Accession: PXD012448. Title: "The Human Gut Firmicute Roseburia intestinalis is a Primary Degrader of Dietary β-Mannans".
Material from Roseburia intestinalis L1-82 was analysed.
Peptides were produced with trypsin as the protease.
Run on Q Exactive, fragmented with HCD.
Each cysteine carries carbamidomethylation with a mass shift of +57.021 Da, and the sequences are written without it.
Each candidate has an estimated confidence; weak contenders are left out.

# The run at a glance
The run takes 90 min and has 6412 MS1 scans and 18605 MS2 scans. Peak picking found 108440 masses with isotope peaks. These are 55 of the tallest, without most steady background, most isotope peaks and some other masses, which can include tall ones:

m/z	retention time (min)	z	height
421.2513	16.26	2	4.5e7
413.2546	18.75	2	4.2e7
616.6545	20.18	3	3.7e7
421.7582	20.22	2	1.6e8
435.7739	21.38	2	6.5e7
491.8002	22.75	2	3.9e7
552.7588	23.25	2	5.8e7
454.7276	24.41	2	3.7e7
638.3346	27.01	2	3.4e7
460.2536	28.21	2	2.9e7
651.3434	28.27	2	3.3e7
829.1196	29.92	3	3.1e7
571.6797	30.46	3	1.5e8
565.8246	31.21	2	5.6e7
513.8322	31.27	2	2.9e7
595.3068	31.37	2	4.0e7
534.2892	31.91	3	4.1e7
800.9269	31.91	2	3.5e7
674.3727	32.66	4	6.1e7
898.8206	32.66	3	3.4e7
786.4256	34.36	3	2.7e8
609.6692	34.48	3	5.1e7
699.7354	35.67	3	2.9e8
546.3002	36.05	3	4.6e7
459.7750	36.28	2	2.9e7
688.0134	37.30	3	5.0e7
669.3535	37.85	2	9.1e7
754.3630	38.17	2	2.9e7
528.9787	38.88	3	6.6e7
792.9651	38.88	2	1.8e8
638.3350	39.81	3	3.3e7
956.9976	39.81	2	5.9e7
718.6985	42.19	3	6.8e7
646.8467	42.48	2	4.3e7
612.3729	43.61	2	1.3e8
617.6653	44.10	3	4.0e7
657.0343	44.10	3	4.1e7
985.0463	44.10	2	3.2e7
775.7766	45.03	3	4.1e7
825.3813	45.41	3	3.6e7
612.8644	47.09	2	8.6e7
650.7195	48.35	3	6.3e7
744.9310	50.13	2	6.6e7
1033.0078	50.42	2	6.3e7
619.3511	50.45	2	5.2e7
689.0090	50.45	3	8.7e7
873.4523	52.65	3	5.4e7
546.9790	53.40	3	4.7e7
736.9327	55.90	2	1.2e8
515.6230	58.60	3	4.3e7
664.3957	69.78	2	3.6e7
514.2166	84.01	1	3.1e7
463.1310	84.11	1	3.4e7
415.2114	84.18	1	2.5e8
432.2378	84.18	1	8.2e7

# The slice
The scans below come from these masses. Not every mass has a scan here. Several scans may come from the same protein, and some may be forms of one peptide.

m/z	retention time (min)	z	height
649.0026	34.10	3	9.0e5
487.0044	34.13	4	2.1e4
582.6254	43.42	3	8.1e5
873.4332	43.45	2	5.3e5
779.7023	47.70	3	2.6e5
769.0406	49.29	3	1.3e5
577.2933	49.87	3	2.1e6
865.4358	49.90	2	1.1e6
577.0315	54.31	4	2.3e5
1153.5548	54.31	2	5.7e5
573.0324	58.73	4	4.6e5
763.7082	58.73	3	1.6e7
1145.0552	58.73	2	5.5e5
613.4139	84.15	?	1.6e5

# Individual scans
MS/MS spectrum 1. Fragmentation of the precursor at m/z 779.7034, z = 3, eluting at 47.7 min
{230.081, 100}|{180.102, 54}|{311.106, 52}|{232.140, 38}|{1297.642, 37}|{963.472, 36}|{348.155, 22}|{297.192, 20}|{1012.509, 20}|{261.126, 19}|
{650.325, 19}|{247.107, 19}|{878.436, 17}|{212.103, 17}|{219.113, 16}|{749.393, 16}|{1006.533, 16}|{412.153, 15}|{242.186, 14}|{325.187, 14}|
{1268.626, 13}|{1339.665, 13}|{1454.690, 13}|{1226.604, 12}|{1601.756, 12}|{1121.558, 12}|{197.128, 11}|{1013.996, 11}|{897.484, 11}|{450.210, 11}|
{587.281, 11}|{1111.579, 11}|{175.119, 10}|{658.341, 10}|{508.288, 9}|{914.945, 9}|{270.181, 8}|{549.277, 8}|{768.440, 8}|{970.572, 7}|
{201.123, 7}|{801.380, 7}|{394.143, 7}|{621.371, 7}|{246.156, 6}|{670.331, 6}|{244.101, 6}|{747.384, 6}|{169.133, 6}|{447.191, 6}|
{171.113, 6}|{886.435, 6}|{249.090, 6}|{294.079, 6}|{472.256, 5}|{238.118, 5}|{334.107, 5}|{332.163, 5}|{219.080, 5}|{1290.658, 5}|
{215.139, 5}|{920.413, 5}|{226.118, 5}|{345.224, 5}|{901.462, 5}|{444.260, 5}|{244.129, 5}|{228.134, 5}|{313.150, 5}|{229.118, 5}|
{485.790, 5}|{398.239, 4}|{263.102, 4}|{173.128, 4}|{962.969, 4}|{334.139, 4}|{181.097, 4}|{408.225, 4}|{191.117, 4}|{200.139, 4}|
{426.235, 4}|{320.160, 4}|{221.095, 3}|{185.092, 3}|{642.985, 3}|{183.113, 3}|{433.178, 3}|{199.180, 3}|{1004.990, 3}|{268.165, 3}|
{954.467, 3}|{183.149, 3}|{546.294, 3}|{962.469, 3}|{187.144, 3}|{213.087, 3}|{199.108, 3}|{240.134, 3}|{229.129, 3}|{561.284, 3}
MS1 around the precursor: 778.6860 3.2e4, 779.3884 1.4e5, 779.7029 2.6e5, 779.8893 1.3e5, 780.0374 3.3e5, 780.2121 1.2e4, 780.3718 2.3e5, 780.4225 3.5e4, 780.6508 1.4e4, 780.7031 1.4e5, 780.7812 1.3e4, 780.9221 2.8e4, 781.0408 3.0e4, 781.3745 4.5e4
Identified fragments: y1 175.119; y2 232.140; y3 450.210; y4 549.277; y5 650.325; y6 749.393; y7 878.436; y8 1006.533; y9 1121.558; y9++ 561.284; y10 1268.626; y11 1339.665; y11++ 670.331; y12 1454.690; y13 1601.756; y13++ 801.380; y15++ 886.435; y16++ 914.945; y17++ 963.472; y18++ 1013.996; b2 311.106; b3 412.153; y3-NH3 433.178; y17-H2O++ 954.467; y18-H2O++ 1004.990; b2-CH4SO 247.107; b3-CH4SO 348.155; b3-H2O 394.143; internal PGG 212.103; internal GGI 228.134; internal TPGG 313.150; internal PGGI 325.187; internal FDA 334.139; internal PGGIF 472.256; internal PGGIFD 587.281
Interpretation: YM[Oxidation]TPGGIFDAFDKEVTVW[Dioxidation]GR
Confidence: highly likely, 90%

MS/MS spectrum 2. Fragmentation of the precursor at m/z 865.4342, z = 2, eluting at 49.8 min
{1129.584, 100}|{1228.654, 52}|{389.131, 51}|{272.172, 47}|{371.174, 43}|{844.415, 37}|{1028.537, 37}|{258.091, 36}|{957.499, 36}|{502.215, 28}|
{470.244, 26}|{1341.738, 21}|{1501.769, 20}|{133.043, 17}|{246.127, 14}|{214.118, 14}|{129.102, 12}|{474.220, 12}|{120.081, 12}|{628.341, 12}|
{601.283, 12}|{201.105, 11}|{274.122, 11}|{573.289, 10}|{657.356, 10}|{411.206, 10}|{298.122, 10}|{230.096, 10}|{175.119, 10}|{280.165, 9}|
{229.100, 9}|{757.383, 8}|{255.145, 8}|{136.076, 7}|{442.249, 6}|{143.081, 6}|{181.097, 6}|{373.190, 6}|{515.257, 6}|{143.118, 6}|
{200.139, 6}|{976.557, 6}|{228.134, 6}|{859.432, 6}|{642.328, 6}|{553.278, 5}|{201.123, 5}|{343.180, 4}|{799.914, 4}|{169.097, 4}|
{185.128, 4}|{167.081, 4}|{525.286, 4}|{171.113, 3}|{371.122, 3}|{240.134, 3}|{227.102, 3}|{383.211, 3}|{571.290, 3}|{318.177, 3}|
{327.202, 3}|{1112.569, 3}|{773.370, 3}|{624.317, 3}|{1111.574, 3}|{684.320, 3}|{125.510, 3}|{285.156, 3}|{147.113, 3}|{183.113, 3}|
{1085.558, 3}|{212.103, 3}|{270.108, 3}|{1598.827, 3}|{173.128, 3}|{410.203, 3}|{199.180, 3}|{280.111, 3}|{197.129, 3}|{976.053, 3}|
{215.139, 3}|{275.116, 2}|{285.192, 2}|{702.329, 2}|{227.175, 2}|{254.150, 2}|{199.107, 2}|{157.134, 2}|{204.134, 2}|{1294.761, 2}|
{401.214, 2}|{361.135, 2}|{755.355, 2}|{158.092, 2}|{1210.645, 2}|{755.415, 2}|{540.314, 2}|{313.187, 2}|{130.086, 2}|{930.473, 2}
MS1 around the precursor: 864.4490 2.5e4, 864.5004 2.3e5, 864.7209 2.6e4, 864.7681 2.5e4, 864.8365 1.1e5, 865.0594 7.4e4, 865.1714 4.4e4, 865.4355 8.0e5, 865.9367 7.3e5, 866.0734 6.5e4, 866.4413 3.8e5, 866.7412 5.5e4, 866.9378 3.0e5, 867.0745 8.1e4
Identified fragments: y1 175.119; y2 272.172; y3 401.214; y4 515.257; y5 628.341; y6 757.383; y7 844.415; y8 957.499; y9 1028.537; y10 1129.584; y11 1228.654; y12 1341.738; y13 1501.769; y14 1598.827; y14++ 799.914; b2 229.100; b3 389.131; b4 502.215; b5 601.283; b6 702.329; b7 773.370; y1-NH3 158.092; y2-NH3 255.145; y8-H2O++ 470.244; y10-H2O 1111.574; y11-H2O 1210.645; b3-H2O 371.122; b6-H2O 684.320; b7-H2O 755.355; a2 201.105; a3 361.135; a4 474.220; a5 573.289; internal AL-CO 157.134; internal VT-CO 173.128; internal VT-H2O 183.113; internal AL 185.128; internal EP-CO 199.107; internal LN-CO 200.139; internal VT 201.123; internal EP 227.102; internal LN 228.134; internal PC-CO 230.096; internal CL-CO 246.127; internal PC 258.091; internal CL 274.122; internal PCL 371.174; internal CLV 373.190; internal PCLVT 571.290; internal PCLVTA 642.328; imm. C(cam) 133.043; y10-H2O M+1 1112.569
Interpretation: MPCLVTALSELNEPR
Confidence: almost certain, 99%

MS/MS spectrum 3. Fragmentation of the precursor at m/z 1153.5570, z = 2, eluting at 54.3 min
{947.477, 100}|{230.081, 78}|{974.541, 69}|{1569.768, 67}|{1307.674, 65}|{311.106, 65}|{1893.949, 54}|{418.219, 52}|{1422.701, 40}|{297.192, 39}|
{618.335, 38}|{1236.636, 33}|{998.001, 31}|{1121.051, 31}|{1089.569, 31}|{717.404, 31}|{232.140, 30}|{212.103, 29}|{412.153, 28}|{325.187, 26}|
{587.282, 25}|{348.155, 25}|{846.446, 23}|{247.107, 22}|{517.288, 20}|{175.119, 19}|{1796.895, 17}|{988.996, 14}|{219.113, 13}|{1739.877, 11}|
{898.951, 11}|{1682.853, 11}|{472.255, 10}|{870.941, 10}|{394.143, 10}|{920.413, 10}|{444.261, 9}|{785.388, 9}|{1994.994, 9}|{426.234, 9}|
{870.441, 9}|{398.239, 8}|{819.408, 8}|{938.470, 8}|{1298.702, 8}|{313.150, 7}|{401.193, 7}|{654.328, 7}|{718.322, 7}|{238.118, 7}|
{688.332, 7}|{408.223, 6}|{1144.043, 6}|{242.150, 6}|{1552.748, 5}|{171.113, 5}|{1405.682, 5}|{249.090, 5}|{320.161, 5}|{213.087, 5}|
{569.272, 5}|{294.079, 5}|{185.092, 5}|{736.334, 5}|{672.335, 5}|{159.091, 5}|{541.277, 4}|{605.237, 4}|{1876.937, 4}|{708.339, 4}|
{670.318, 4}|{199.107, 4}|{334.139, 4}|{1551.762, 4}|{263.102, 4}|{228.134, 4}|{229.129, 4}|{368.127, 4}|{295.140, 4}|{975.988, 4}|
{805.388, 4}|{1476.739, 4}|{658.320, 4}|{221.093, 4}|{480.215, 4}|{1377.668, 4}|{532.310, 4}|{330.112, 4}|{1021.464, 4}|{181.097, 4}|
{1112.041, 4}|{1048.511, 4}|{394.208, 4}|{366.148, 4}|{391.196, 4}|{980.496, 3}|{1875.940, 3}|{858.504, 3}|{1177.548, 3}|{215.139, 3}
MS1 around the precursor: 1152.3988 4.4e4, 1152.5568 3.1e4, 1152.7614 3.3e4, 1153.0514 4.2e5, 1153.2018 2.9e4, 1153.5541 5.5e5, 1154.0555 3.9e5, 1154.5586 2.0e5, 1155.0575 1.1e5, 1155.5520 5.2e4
Identified fragments: y1 175.119; y2 232.140; y3 418.219; y4 517.288; y5 618.335; y6 717.404; y7 846.446; y8 974.541; y9 1089.569; y10 1236.636; y11 1307.674; y12 1422.701; y13 1569.768; y13++ 785.388; y14 1682.853; y15 1739.877; y15++ 870.441; y16 1796.895; y16++ 898.951; y17 1893.949; y17++ 947.477; y18 1994.994; y18++ 998.001; b2 311.106; b3 412.153; b7 736.334; y3-NH3 401.193; y12-NH3 1405.682; y13-H2O 1551.762; y13-NH3 1552.748; y17-H2O 1875.940; y17-NH3 1876.937; y17-H2O++ 938.470; y18-H2O++ 988.996; b2-CH4SO 247.107; b3-CH4SO 348.155; b3-H2O 394.143; b6-H2O 605.237; b7-CH4SO 672.335; b7-H2O 718.322; b8-CH4SO 819.408; a7 708.339; prec-CH4SO++ 1121.051; prec-H2O++ 1144.043; internal GI 171.113; internal TP-H2O 181.097; internal TP 199.107; internal PGG 212.103; internal AF 219.113; internal M[Oxidation]T-CO 221.093; internal GGI 228.134; internal M[Oxidation]T 249.090; internal FD 263.102; internal TPGG 313.150; internal PGGI 325.187; internal FDA 334.139; internal FDK 391.196; internal PGGIF 472.255; internal PGGIFD 587.282; imm. W 159.091; y15++ M+1 870.941
Interpretation: YM[Oxidation]TPGGIFDAFDKEVTVWGR isolated at M+1
Confidence: almost certain, 99%

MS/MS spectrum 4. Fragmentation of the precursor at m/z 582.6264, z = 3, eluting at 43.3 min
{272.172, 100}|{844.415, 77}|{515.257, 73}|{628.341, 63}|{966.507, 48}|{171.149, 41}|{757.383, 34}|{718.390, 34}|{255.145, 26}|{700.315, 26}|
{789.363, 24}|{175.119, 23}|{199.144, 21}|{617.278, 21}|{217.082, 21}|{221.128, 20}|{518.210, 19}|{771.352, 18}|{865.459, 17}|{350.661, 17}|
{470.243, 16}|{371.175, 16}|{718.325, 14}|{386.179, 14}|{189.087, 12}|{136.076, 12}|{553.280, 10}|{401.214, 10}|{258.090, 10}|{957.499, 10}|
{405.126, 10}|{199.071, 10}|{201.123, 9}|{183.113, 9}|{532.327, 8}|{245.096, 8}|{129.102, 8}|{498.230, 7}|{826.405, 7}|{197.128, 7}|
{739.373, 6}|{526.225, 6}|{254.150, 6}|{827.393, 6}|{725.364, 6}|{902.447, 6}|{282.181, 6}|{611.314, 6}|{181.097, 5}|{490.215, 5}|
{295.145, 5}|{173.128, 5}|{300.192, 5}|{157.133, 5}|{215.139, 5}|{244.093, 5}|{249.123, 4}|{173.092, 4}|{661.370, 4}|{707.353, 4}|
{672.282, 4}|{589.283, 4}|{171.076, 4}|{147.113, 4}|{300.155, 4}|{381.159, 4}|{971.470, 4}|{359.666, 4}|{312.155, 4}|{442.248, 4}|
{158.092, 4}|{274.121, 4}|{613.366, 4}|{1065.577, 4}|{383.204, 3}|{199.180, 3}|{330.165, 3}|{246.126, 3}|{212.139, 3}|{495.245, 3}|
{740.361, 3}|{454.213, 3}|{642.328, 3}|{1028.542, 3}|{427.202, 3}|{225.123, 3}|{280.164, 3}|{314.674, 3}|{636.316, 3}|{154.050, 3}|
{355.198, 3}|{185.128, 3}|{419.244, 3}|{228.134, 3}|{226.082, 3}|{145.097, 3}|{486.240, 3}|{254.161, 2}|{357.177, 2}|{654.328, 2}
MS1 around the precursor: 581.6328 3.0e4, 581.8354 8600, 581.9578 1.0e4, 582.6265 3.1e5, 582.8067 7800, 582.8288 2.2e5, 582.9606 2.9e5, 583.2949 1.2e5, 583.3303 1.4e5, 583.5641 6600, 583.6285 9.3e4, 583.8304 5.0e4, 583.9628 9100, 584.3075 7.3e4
Against scan 2, this peptide measures about 16.00 Da heavier. The peaks in common include scan 2's y2, y3, y4, y5, y6, y7, y8 and y9. Shifted by that mass: that scan's b3 to 405.126, b4 to 518.210, b5 to 617.278, b6 to 718.325, b7 to 789.363.
Identified fragments: y1 175.119; y2 272.172; y3 401.214; y4 515.257; y5 628.341; y5++ 314.674; y6 757.383; y7 844.415; y8 957.499; y9 1028.542; b2 245.096; b3 405.126; b4 518.210; b5 617.278; b6 718.325; b7 789.363; b8 902.447; y1-NH3 158.092; y2-H2O 254.161; y2-NH3 255.145; y3-H2O 383.204; y4-NH3 498.230; y5-NH3 611.314; y6-H2O 739.373; y6-NH3 740.361; y7-H2O 826.405; y7-NH3 827.393; y8-H2O++ 470.243; b2-CH4SO 181.097; b4-CH4SO 454.213; b5-CH4SO 553.280; b6-CH4SO 654.328; b6-H2O 700.315; b7-CH4SO 725.364; b7-H2O 771.352; b9-H2O 971.470; a4 490.215; a5 589.283; internal TA-CO 145.097; internal AL-CO 157.133; internal TA 173.092; internal VT-CO 173.128; internal VT-H2O 183.113; internal AL 185.128; internal SE-CO 189.087; internal SE-H2O 199.071; internal VT 201.123; internal SE 217.082; internal NE-H2O 226.082; internal LN 228.134; internal NE 244.093; internal CL-CO 246.126; internal PC 258.090; internal CL 274.121; internal LSE-H2O 312.155; internal LSE 330.165; internal ELN 357.177; internal PCL 371.175; internal PCLVTA 642.328
Interpretation: M[Oxidation]PCLVTALSELNEPR
Confidence: almost certain, 99%
Looks chimeric with: VVTFGEIMLR/2 at m/z 582.83, with b2 199.144; b3 300.192; y3 419.244; y4 532.327; y5 661.370; y6 718.390; y7 865.459; y8 966.507; y9 1065.577

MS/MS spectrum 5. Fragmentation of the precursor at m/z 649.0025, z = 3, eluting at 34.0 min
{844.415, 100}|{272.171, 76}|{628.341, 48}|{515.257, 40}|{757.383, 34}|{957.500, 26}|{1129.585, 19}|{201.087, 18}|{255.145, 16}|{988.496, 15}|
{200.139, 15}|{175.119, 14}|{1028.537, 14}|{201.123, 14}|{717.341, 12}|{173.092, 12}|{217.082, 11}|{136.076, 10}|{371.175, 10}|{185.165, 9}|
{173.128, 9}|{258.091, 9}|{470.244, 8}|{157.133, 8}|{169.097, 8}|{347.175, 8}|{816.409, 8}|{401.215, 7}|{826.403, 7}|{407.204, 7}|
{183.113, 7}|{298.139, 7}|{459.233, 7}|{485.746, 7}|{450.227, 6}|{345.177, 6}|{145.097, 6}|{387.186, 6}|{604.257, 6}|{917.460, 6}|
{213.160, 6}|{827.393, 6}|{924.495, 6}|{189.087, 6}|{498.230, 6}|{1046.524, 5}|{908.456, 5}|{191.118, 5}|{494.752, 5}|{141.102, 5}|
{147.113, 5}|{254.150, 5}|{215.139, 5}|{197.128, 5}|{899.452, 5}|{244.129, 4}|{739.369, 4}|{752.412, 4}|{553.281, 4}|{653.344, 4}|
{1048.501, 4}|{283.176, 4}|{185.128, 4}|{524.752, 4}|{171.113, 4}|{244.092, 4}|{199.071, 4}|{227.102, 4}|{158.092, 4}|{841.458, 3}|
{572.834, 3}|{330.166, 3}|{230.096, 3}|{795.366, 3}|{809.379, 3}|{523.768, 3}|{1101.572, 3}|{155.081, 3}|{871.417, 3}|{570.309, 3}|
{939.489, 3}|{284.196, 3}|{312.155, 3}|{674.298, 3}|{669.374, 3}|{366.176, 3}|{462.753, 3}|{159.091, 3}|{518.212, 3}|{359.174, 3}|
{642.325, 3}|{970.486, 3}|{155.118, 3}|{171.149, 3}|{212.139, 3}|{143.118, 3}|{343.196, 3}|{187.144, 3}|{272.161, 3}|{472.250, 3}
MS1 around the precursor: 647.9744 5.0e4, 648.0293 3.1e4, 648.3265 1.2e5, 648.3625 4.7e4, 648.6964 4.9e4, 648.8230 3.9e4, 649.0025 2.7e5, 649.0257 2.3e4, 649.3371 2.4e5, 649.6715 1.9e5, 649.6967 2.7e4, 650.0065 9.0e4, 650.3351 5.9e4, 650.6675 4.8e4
Relative to scan 4, the neutral mass is about 199.13 Da heavier. Shared peaks include scan 4's y2, y3, y4, y5, y6, y7, y8 and y9. Shifted by that mass: scan 4's b3 to 604.257 (b5 here), b4 to 717.341 (b6 here), b5 to 816.409 (b7 here), b6 to 917.460 (b8 here), b7 to 988.496 (b9 here).
Identified fragments: y1 175.119; y2 272.171; y3 401.215; y4 515.257; y5 628.341; y6 757.383; y7 844.415; y8 957.500; y9 1028.537; y10 1129.585; b2 200.139; b3 347.175; b5 604.257; b6 717.341; b6++ 359.174; b7 816.409; b8 917.460; b8++ 459.233; b9 988.496; b9++ 494.752; b10 1101.572; y1-NH3 158.092; y2-NH3 255.145; y4-NH3 498.230; y6-H2O 739.369; y7-H2O 826.403; y7-NH3 827.393; y8-H2O 939.489; y8-H2O++ 470.244; b2-NH3 183.113; b3-CH4SO 283.176; b6-CH4SO 653.344; b7-CH4SO 752.412; b8-H2O 899.452; b8-H2O++ 450.227; b9-CH4SO 924.495; b9-H2O 970.486; b9-H2O++ 485.746; internal TA-CO 145.097; internal TA-H2O 155.081; internal AL-CO 157.133; internal TA 173.092; internal VT-CO 173.128; internal AL 185.128; internal LV-CO 185.165; internal SE-CO 189.087; internal SE-H2O 199.071; internal VT 201.123; internal LV 213.160; internal SE 217.082; internal EP 227.102; internal PC-CO 230.096; internal NE 244.092; internal VTA-H2O 254.150; internal PC 258.091; internal VTA 272.161; internal LSE-H2O 312.155; internal LSE 330.166; internal PCL 371.175; internal M[Oxidation]PCL 518.212; internal PCLVTA 642.325
Interpretation: AKM[Oxidation]PCLVTALSELNEPR
Confidence: almost certain, 99%

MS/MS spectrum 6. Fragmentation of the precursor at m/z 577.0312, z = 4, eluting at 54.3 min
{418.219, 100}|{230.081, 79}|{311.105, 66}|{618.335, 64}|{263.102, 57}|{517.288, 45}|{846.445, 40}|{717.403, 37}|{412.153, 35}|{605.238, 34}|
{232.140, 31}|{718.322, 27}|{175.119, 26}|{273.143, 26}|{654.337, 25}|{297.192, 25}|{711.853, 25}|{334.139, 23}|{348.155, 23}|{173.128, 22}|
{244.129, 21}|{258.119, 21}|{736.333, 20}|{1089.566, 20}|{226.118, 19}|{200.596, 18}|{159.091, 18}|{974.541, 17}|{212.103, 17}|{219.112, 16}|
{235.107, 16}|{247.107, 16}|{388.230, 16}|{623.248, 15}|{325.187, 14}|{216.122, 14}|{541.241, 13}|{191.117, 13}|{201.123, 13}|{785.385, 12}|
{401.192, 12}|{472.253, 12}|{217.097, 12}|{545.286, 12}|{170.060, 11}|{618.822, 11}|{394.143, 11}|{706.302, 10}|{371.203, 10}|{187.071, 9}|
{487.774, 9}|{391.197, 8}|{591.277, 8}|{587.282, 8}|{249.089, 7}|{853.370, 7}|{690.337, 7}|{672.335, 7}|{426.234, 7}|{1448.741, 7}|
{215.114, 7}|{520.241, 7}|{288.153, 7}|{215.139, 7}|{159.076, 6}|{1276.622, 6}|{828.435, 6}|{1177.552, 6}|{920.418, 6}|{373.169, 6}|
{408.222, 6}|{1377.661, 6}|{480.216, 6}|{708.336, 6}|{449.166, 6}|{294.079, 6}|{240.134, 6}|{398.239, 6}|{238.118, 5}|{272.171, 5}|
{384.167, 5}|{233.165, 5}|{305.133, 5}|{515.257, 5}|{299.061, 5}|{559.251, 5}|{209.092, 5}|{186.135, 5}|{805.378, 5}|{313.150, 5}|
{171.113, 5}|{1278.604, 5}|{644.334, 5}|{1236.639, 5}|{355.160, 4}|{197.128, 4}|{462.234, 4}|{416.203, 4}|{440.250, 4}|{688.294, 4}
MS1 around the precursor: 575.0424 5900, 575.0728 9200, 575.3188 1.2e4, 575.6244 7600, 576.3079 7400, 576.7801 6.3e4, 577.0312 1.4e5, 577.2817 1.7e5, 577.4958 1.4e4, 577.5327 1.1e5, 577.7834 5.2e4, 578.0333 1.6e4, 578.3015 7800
Relative to scan 1, this peptide measures about 31.99 Da lighter. Shared peaks include scan 1's b2, b3, y1 and y2. Moved by the same mass: that scan's y3 to 418.219, y4 to 517.288, y5 to 618.335, y6 to 717.403, y7 to 846.445.
Identified fragments: y1 175.119; y2 232.140; y3 418.219; y4 517.288; y5 618.335; y6 717.403; y7 846.445; y8 974.541; y8++ 487.774; y9 1089.566; y9++ 545.286; y10 1236.639; y10++ 618.822; y11++ 654.337; y12++ 711.853; y13++ 785.385; b2 311.105; b3 412.153; b6 623.248; b7 736.333; y2-NH3 215.114; y3-NH3 401.192; y7-H2O 828.435; b2-CH4SO 247.107; b3-CH4SO 348.155; b3-H2O 394.143; b6-CH4SO 559.251; b6-H2O 605.238; b7-CH4SO 672.335; b7-H2O 718.322; a7 708.336; internal DA-CO 159.076; internal GI 171.113; internal VT-CO 173.128; internal DA 187.071; internal AF-CO 191.117; internal VT 201.123; internal PGG 212.103; internal AF 219.112; internal FD-CO 235.107; internal DK 244.129; internal M[Oxidation]T 249.089; internal FD 263.102; internal TPGG 313.150; internal PGGI 325.187; internal FDA 334.139; internal DKE-H2O 355.160; internal DKE 373.169; internal FDK 391.197; internal DAFD 449.166; internal AFDK 462.234; internal PGGIF 472.253; internal FDKE 520.241; internal PGGIFD 587.282; imm. W 159.091
Interpretation: YM[Oxidation]TPGGIFDAFDKEVTVWGR
Confidence: almost certain, 99%

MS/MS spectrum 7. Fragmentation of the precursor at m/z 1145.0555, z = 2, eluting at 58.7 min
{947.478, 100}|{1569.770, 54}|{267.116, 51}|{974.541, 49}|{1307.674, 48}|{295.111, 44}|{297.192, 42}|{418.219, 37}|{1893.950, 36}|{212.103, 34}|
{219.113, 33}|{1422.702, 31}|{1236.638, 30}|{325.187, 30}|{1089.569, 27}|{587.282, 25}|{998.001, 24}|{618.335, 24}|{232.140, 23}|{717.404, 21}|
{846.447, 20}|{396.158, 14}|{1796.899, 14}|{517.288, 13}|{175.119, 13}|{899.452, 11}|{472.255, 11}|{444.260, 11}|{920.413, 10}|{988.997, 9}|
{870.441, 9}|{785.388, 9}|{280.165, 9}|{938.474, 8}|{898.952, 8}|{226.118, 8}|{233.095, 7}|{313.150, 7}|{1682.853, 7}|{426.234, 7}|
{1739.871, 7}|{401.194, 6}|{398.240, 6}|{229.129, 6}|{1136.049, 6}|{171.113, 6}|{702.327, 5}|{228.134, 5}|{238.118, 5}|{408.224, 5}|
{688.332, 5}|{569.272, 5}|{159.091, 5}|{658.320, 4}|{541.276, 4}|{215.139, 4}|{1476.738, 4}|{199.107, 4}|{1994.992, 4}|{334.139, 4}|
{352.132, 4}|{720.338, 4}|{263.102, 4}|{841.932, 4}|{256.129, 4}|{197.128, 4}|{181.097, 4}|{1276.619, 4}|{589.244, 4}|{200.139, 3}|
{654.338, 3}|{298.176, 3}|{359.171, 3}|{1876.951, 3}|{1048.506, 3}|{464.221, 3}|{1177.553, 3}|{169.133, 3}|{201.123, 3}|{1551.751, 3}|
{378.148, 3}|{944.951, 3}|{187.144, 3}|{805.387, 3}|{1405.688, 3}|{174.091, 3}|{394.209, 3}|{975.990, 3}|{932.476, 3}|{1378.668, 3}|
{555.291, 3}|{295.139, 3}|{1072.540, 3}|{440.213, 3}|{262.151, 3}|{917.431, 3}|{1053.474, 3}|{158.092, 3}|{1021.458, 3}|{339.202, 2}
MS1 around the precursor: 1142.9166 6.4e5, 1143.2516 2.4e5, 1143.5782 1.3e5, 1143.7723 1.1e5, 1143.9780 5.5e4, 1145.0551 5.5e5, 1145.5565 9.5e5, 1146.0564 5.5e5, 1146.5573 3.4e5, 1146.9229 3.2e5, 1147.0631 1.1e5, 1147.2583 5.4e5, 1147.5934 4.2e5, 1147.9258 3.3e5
Relative to scan 6, the neutral mass is about 16.00 Da lighter. Recurring here: scan 6's y5, y6, y7, y8, y9, y10, y11++ and y13++. Shifted by that mass: that scan's b2 to 295.111, b3 to 396.158, b7 to 720.338.
Identified fragments: y1 175.119; y2 232.140; y3 418.219; y4 517.288; y5 618.335; y6 717.404; y7 846.447; y8 974.541; y9 1089.569; y10 1236.638; y11 1307.674; y11++ 654.338; y12 1422.702; y13 1569.770; y13++ 785.388; y14 1682.853; y14++ 841.932; y15 1739.871; y15++ 870.441; y16 1796.899; y16++ 898.952; y17 1893.950; y17++ 947.478; y18 1994.992; y18++ 998.001; b2 295.111; b3 396.158; b7 720.338; b10 1053.474; y1-NH3 158.092; y3-NH3 401.194; y9-NH3 1072.540; y13-H2O 1551.751; y17-H2O++ 938.474; y18-H2O++ 988.997; b3-H2O 378.148; b6-H2O 589.244; b7-H2O 702.327; a2 267.116; prec-H2O++ 1136.049; internal GI 171.113; internal TP-H2O 181.097; internal TP 199.107; internal VT 201.123; internal PGG 212.103; internal AF 219.113; internal GGI 228.134; internal MT 233.095; internal TPG-H2O 238.118; internal TPG 256.129; internal FD 263.102; internal TPGG 313.150; internal PGGI 325.187; internal FDA 334.139; internal PGGIF 472.255; internal PGGIFD 587.282; imm. W 159.091; y16++ M+1 899.452
Interpretation: YMTPGGIFDAFDKEVTVWGR
Confidence: almost certain, 99%

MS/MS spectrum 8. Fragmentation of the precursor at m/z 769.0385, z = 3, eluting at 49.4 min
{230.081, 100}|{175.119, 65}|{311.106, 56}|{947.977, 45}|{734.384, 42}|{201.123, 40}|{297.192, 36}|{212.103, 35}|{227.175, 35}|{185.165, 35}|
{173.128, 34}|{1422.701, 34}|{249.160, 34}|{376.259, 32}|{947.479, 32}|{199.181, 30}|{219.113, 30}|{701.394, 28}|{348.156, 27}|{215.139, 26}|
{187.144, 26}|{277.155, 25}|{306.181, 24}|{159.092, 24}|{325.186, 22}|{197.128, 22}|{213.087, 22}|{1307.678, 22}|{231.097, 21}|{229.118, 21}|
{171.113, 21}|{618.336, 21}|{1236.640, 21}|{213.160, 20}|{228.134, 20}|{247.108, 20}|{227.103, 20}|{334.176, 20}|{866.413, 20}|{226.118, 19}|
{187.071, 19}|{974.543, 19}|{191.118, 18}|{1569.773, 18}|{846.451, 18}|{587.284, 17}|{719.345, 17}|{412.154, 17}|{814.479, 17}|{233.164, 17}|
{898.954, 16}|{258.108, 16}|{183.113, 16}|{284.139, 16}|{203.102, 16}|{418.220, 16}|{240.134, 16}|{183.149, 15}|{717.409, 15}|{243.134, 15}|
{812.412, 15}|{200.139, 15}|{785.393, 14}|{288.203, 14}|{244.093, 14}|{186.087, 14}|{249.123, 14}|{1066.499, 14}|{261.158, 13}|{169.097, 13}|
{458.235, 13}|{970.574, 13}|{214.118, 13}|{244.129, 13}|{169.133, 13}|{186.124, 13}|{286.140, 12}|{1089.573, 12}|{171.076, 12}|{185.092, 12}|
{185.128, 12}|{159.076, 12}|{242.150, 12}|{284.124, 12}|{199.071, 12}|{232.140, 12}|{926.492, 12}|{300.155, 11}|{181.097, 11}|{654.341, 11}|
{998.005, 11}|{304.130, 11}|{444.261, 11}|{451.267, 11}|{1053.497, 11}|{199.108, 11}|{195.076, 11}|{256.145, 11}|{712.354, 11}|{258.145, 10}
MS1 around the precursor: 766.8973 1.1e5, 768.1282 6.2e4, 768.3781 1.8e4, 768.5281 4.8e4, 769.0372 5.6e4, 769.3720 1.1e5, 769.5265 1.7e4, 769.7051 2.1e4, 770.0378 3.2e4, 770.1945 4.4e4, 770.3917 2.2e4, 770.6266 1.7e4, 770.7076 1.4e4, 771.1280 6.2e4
The same neutral mass as scan 6, in a different charge state, but 5 min earlier. Recurring here: scan 6's y5, y6, y7, y8, y9, y10, y11++ and y13++.
Identified fragments: y1 175.119; y2 232.140; y3 418.220; y5 618.336; y6 717.409; y7 846.451; y8 974.543; y9 1089.573; y10 1236.640; y11 1307.678; y11++ 654.341; y12 1422.701; y13 1569.773; y13++ 785.393; y16++ 898.954; y17++ 947.479; y18++ 998.005; b2 311.106; b3 412.154; b2-CH4SO 247.108; b3-CH4SO 348.156; internal PGG 212.103; internal GGI 228.134; internal PGGI 325.186; internal PGGIFD 587.284; imm. W 159.092; y17++ M+1 947.977
Interpretation: YM[Oxidation]TPGGIFDAFDKEVTVWGR
Confidence: almost certain, 99%

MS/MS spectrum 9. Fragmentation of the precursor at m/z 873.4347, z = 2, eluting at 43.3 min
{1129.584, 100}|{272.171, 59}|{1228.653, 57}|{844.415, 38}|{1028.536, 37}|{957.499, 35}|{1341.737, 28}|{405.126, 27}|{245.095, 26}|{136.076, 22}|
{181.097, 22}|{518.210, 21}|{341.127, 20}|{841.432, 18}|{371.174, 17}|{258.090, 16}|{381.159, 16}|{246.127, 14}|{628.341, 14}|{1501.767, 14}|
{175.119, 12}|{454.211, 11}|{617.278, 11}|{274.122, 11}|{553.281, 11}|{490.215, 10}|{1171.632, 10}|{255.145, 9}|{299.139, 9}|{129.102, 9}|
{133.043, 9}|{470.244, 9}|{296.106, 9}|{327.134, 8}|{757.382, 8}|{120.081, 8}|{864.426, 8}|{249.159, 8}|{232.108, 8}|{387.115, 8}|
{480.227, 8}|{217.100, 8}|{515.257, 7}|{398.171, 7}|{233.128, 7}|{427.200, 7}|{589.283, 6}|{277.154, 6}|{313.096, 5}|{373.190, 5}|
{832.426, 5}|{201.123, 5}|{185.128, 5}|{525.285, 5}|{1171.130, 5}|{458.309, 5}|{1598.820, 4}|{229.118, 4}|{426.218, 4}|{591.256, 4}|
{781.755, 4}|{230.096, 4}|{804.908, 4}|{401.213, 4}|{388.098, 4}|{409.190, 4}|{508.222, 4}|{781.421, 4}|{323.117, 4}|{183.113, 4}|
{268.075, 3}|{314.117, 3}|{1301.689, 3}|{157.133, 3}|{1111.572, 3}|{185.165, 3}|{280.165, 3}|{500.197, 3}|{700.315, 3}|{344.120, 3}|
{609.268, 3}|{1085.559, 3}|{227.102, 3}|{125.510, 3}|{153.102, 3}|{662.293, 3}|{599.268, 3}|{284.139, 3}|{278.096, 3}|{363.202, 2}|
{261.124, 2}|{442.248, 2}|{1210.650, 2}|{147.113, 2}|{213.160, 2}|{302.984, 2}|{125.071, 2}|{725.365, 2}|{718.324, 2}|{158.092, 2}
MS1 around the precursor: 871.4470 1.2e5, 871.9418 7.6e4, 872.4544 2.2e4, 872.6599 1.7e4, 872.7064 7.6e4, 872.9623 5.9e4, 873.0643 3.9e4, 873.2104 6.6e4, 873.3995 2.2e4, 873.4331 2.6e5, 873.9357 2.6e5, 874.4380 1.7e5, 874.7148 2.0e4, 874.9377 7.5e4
Same neutral mass as scan 4, in a different charge state and at about the same time. Shared peaks include scan 4's y2, y3, y4, y5, y6, y7, y8 and y9.
Identified fragments: y1 175.119; y2 272.171; y3 401.213; y4 515.257; y5 628.341; y6 757.382; y7 844.415; y8 957.499; y9 1028.536; y10 1129.584; y11 1228.653; y12 1341.737; y13 1501.767; y14 1598.820; b2 245.095; b3 405.126; b4 518.210; b5 617.278; b6 718.324; y1-NH3 158.092; y2-NH3 255.145; y8-H2O++ 470.244; y10-H2O 1111.572; y11-H2O 1210.650; b2-CH4SO 181.097; b3-CH4SO 341.127; b3-H2O 387.115; b4-CH4SO 454.211; b4-H2O 500.197; b5-CH4SO 553.281; b5-H2O 599.268; b6-H2O 700.315; b7-CH4SO 725.365; a2 217.100; a4 490.215; a5 589.283; prec-CH4SO++ 841.432; prec-H2O++ 864.426; internal AL-CO 157.133; internal VT-H2O 183.113; internal AL 185.128; internal LV-CO 185.165; internal VT 201.123; internal LV 213.160; internal EP 227.102; internal PC-CO 230.096; internal CL-CO 246.127; internal PC 258.090; internal CL 274.122; internal PCL 371.174; internal CLV 373.190; imm. C(cam) 133.043
Interpretation: M[Oxidation]PCLVTALSELNEPR
Confidence: almost certain, 99%

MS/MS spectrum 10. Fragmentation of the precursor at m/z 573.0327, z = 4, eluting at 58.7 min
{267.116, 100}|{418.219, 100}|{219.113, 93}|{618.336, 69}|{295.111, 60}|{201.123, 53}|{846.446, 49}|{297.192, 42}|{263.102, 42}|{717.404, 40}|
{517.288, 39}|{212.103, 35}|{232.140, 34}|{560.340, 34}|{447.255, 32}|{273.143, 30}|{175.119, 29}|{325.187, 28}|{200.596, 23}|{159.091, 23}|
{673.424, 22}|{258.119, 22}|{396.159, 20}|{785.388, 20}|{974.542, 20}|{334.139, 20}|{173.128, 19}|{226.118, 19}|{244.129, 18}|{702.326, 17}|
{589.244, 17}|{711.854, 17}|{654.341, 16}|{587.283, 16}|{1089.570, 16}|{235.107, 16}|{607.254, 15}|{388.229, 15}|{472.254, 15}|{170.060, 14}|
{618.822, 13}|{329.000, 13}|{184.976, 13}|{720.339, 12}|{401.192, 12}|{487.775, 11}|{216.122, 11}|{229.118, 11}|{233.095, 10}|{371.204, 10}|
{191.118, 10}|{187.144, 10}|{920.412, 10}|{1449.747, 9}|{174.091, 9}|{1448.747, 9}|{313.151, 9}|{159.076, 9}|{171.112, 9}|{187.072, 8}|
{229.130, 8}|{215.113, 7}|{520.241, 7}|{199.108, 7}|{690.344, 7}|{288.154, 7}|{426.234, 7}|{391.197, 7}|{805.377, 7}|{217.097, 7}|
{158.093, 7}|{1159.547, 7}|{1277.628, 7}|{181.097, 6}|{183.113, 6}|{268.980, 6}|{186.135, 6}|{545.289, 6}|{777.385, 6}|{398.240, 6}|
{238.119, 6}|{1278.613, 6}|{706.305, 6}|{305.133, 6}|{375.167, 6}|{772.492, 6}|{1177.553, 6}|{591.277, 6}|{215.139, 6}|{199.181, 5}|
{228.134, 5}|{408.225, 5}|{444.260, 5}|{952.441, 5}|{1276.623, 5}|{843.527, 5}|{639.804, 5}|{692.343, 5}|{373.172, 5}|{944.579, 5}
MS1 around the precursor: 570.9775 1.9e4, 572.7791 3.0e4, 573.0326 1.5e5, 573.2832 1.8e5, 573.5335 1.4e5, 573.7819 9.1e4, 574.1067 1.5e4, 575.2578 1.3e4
The same neutral mass as scan 7, at another charge and at about the same time. Recurring here: scan 7's y4, y5, y6, y7, y8, y9, y11++ and y13++.
Identified fragments: y1 175.119; y2 232.140; y3 418.219; y4 517.288; y5 618.336; y6 717.404; y7 846.446; y8 974.542; y8++ 487.775; y9 1089.570; y9++ 545.289; y10++ 618.822; y11++ 654.341; y12++ 711.854; y13++ 785.388; b2 295.111; b3 396.159; b6 607.254; b7 720.339; y1-NH3 158.093; y2-NH3 215.113; y3-NH3 401.192; b6-H2O 589.244; b7-H2O 702.326; a2 267.116; a7 692.343; internal DA-CO 159.076; internal GI 171.112; internal VT-CO 173.128; internal TP-H2O 181.097; internal VT-H2O 183.113; internal DA 187.072; internal AF-CO 191.118; internal TP 199.108; internal VT 201.123; internal PGG 212.103; internal AF 219.113; internal GGI 228.134; internal EV 229.118; internal MT 233.095; internal FD-CO 235.107; internal DK 244.129; internal FD 263.102; internal TPGG 313.151; internal PGGI 325.187; internal FDA 334.139; internal DKE 373.172; internal FDK 391.197; internal PGGIF 472.254; internal FDKE 520.241; internal PGGIFD 587.283; imm. W 159.091
Interpretation: YMTPGGIFDAFDKEVTVWGR
Confidence: almost certain, 99%

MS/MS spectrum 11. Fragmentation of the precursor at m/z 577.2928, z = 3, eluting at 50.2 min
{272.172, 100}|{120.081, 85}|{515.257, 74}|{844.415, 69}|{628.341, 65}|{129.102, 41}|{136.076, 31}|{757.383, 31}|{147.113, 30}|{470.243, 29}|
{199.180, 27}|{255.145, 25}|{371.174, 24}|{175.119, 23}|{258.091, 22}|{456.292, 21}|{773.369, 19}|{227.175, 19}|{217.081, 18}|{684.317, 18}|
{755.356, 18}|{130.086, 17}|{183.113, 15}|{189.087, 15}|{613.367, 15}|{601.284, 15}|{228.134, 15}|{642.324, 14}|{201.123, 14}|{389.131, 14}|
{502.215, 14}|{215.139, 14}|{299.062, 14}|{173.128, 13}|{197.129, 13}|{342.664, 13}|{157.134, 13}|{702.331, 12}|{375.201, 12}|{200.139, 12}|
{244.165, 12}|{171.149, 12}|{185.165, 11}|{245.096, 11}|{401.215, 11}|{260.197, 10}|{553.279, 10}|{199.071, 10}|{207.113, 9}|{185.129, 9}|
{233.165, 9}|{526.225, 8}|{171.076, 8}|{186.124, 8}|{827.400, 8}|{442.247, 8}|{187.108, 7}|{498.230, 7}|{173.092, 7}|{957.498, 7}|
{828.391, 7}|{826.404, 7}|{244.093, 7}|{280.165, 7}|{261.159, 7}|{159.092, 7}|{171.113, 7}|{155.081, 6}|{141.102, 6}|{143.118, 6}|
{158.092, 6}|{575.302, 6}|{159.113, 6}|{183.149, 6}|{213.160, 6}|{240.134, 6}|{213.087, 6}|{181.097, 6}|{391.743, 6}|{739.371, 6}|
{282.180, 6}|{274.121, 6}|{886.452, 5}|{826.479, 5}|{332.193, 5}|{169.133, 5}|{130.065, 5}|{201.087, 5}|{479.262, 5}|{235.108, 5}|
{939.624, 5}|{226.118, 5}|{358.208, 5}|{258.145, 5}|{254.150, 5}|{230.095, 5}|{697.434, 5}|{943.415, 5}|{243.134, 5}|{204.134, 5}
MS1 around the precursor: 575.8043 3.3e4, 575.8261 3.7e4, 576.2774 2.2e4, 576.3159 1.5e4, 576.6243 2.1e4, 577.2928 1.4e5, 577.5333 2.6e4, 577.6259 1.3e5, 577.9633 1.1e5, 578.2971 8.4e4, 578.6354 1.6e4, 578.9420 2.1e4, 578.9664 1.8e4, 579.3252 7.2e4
The same neutral mass as scan 2, at another charge and at about the same time. Shared peaks include that scan's y1, y2, y3, y4, y5, y6, y7 and y8.
Identified fragments: y1 175.119; y2 272.172; y3 401.215; y4 515.257; y5 628.341; y6 757.383; y7 844.415; y8 957.498; b3 389.131; b4 502.215; b5 601.284; b6 702.331; b7 773.369; b8 886.452; y1-NH3 158.092; y2-NH3 255.145; y4-NH3 498.230; y6-H2O 739.371; y7-H2O 826.404; y8-H2O++ 470.243; b6-H2O 684.317; b7-H2O 755.356; internal TA-H2O 155.081; internal AL-CO 157.134; internal TA 173.092; internal VT-CO 173.128; internal VT-H2O 183.113; internal AL 185.129; internal LV-CO 185.165; internal SE-CO 189.087; internal SE-H2O 199.071; internal LN-CO 200.139; internal VT 201.123; internal LV 213.160; internal EL-CO 215.139; internal SE 217.081; internal LN 228.134; internal PC-CO 230.095; internal EL 243.134; internal NE 244.093; internal PC 258.091; internal CL 274.121; internal PCL 371.174; internal PCLVTA 642.324; y7-H2O M+1 827.400
Interpretation: MPCLVTALSELNEPR
Confidence: almost certain, 99%

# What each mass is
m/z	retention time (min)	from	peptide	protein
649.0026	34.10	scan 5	AKM[Oxidation]PCLVTALSELNEPR	carD
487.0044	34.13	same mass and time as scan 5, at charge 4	AKM[Oxidation]PCLVTALSELNEPR	carD
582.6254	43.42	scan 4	M[Oxidation]PCLVTALSELNEPR	carD
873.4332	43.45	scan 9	M[Oxidation]PCLVTALSELNEPR	carD
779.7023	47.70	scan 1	YM[Oxidation]TPGGIFDAFDKEVTVW[Dioxidation]GR	carD
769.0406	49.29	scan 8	YM[Oxidation]TPGGIFDAFDKEVTVWGR	carD
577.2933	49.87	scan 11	MPCLVTALSELNEPR	carD
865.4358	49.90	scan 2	MPCLVTALSELNEPR	carD
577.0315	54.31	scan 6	YM[Oxidation]TPGGIFDAFDKEVTVWGR	carD
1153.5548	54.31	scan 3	YM[Oxidation]TPGGIFDAFDKEVTVWGR isolated at M+1	carD
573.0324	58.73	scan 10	YMTPGGIFDAFDKEVTVWGR	carD
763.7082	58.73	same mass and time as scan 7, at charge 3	YMTPGGIFDAFDKEVTVWGR	carD
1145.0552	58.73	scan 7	YMTPGGIFDAFDKEVTVWGR	carD
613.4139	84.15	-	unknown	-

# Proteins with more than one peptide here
- Scans 1, 2, 3, 4, 5, 6, 7, 8, 9, 10 and 11: 3 peptides of Electron transfer flavoprotein small subunit (carD, C7G574). These scans cover residues 168-204 of its 260 residues.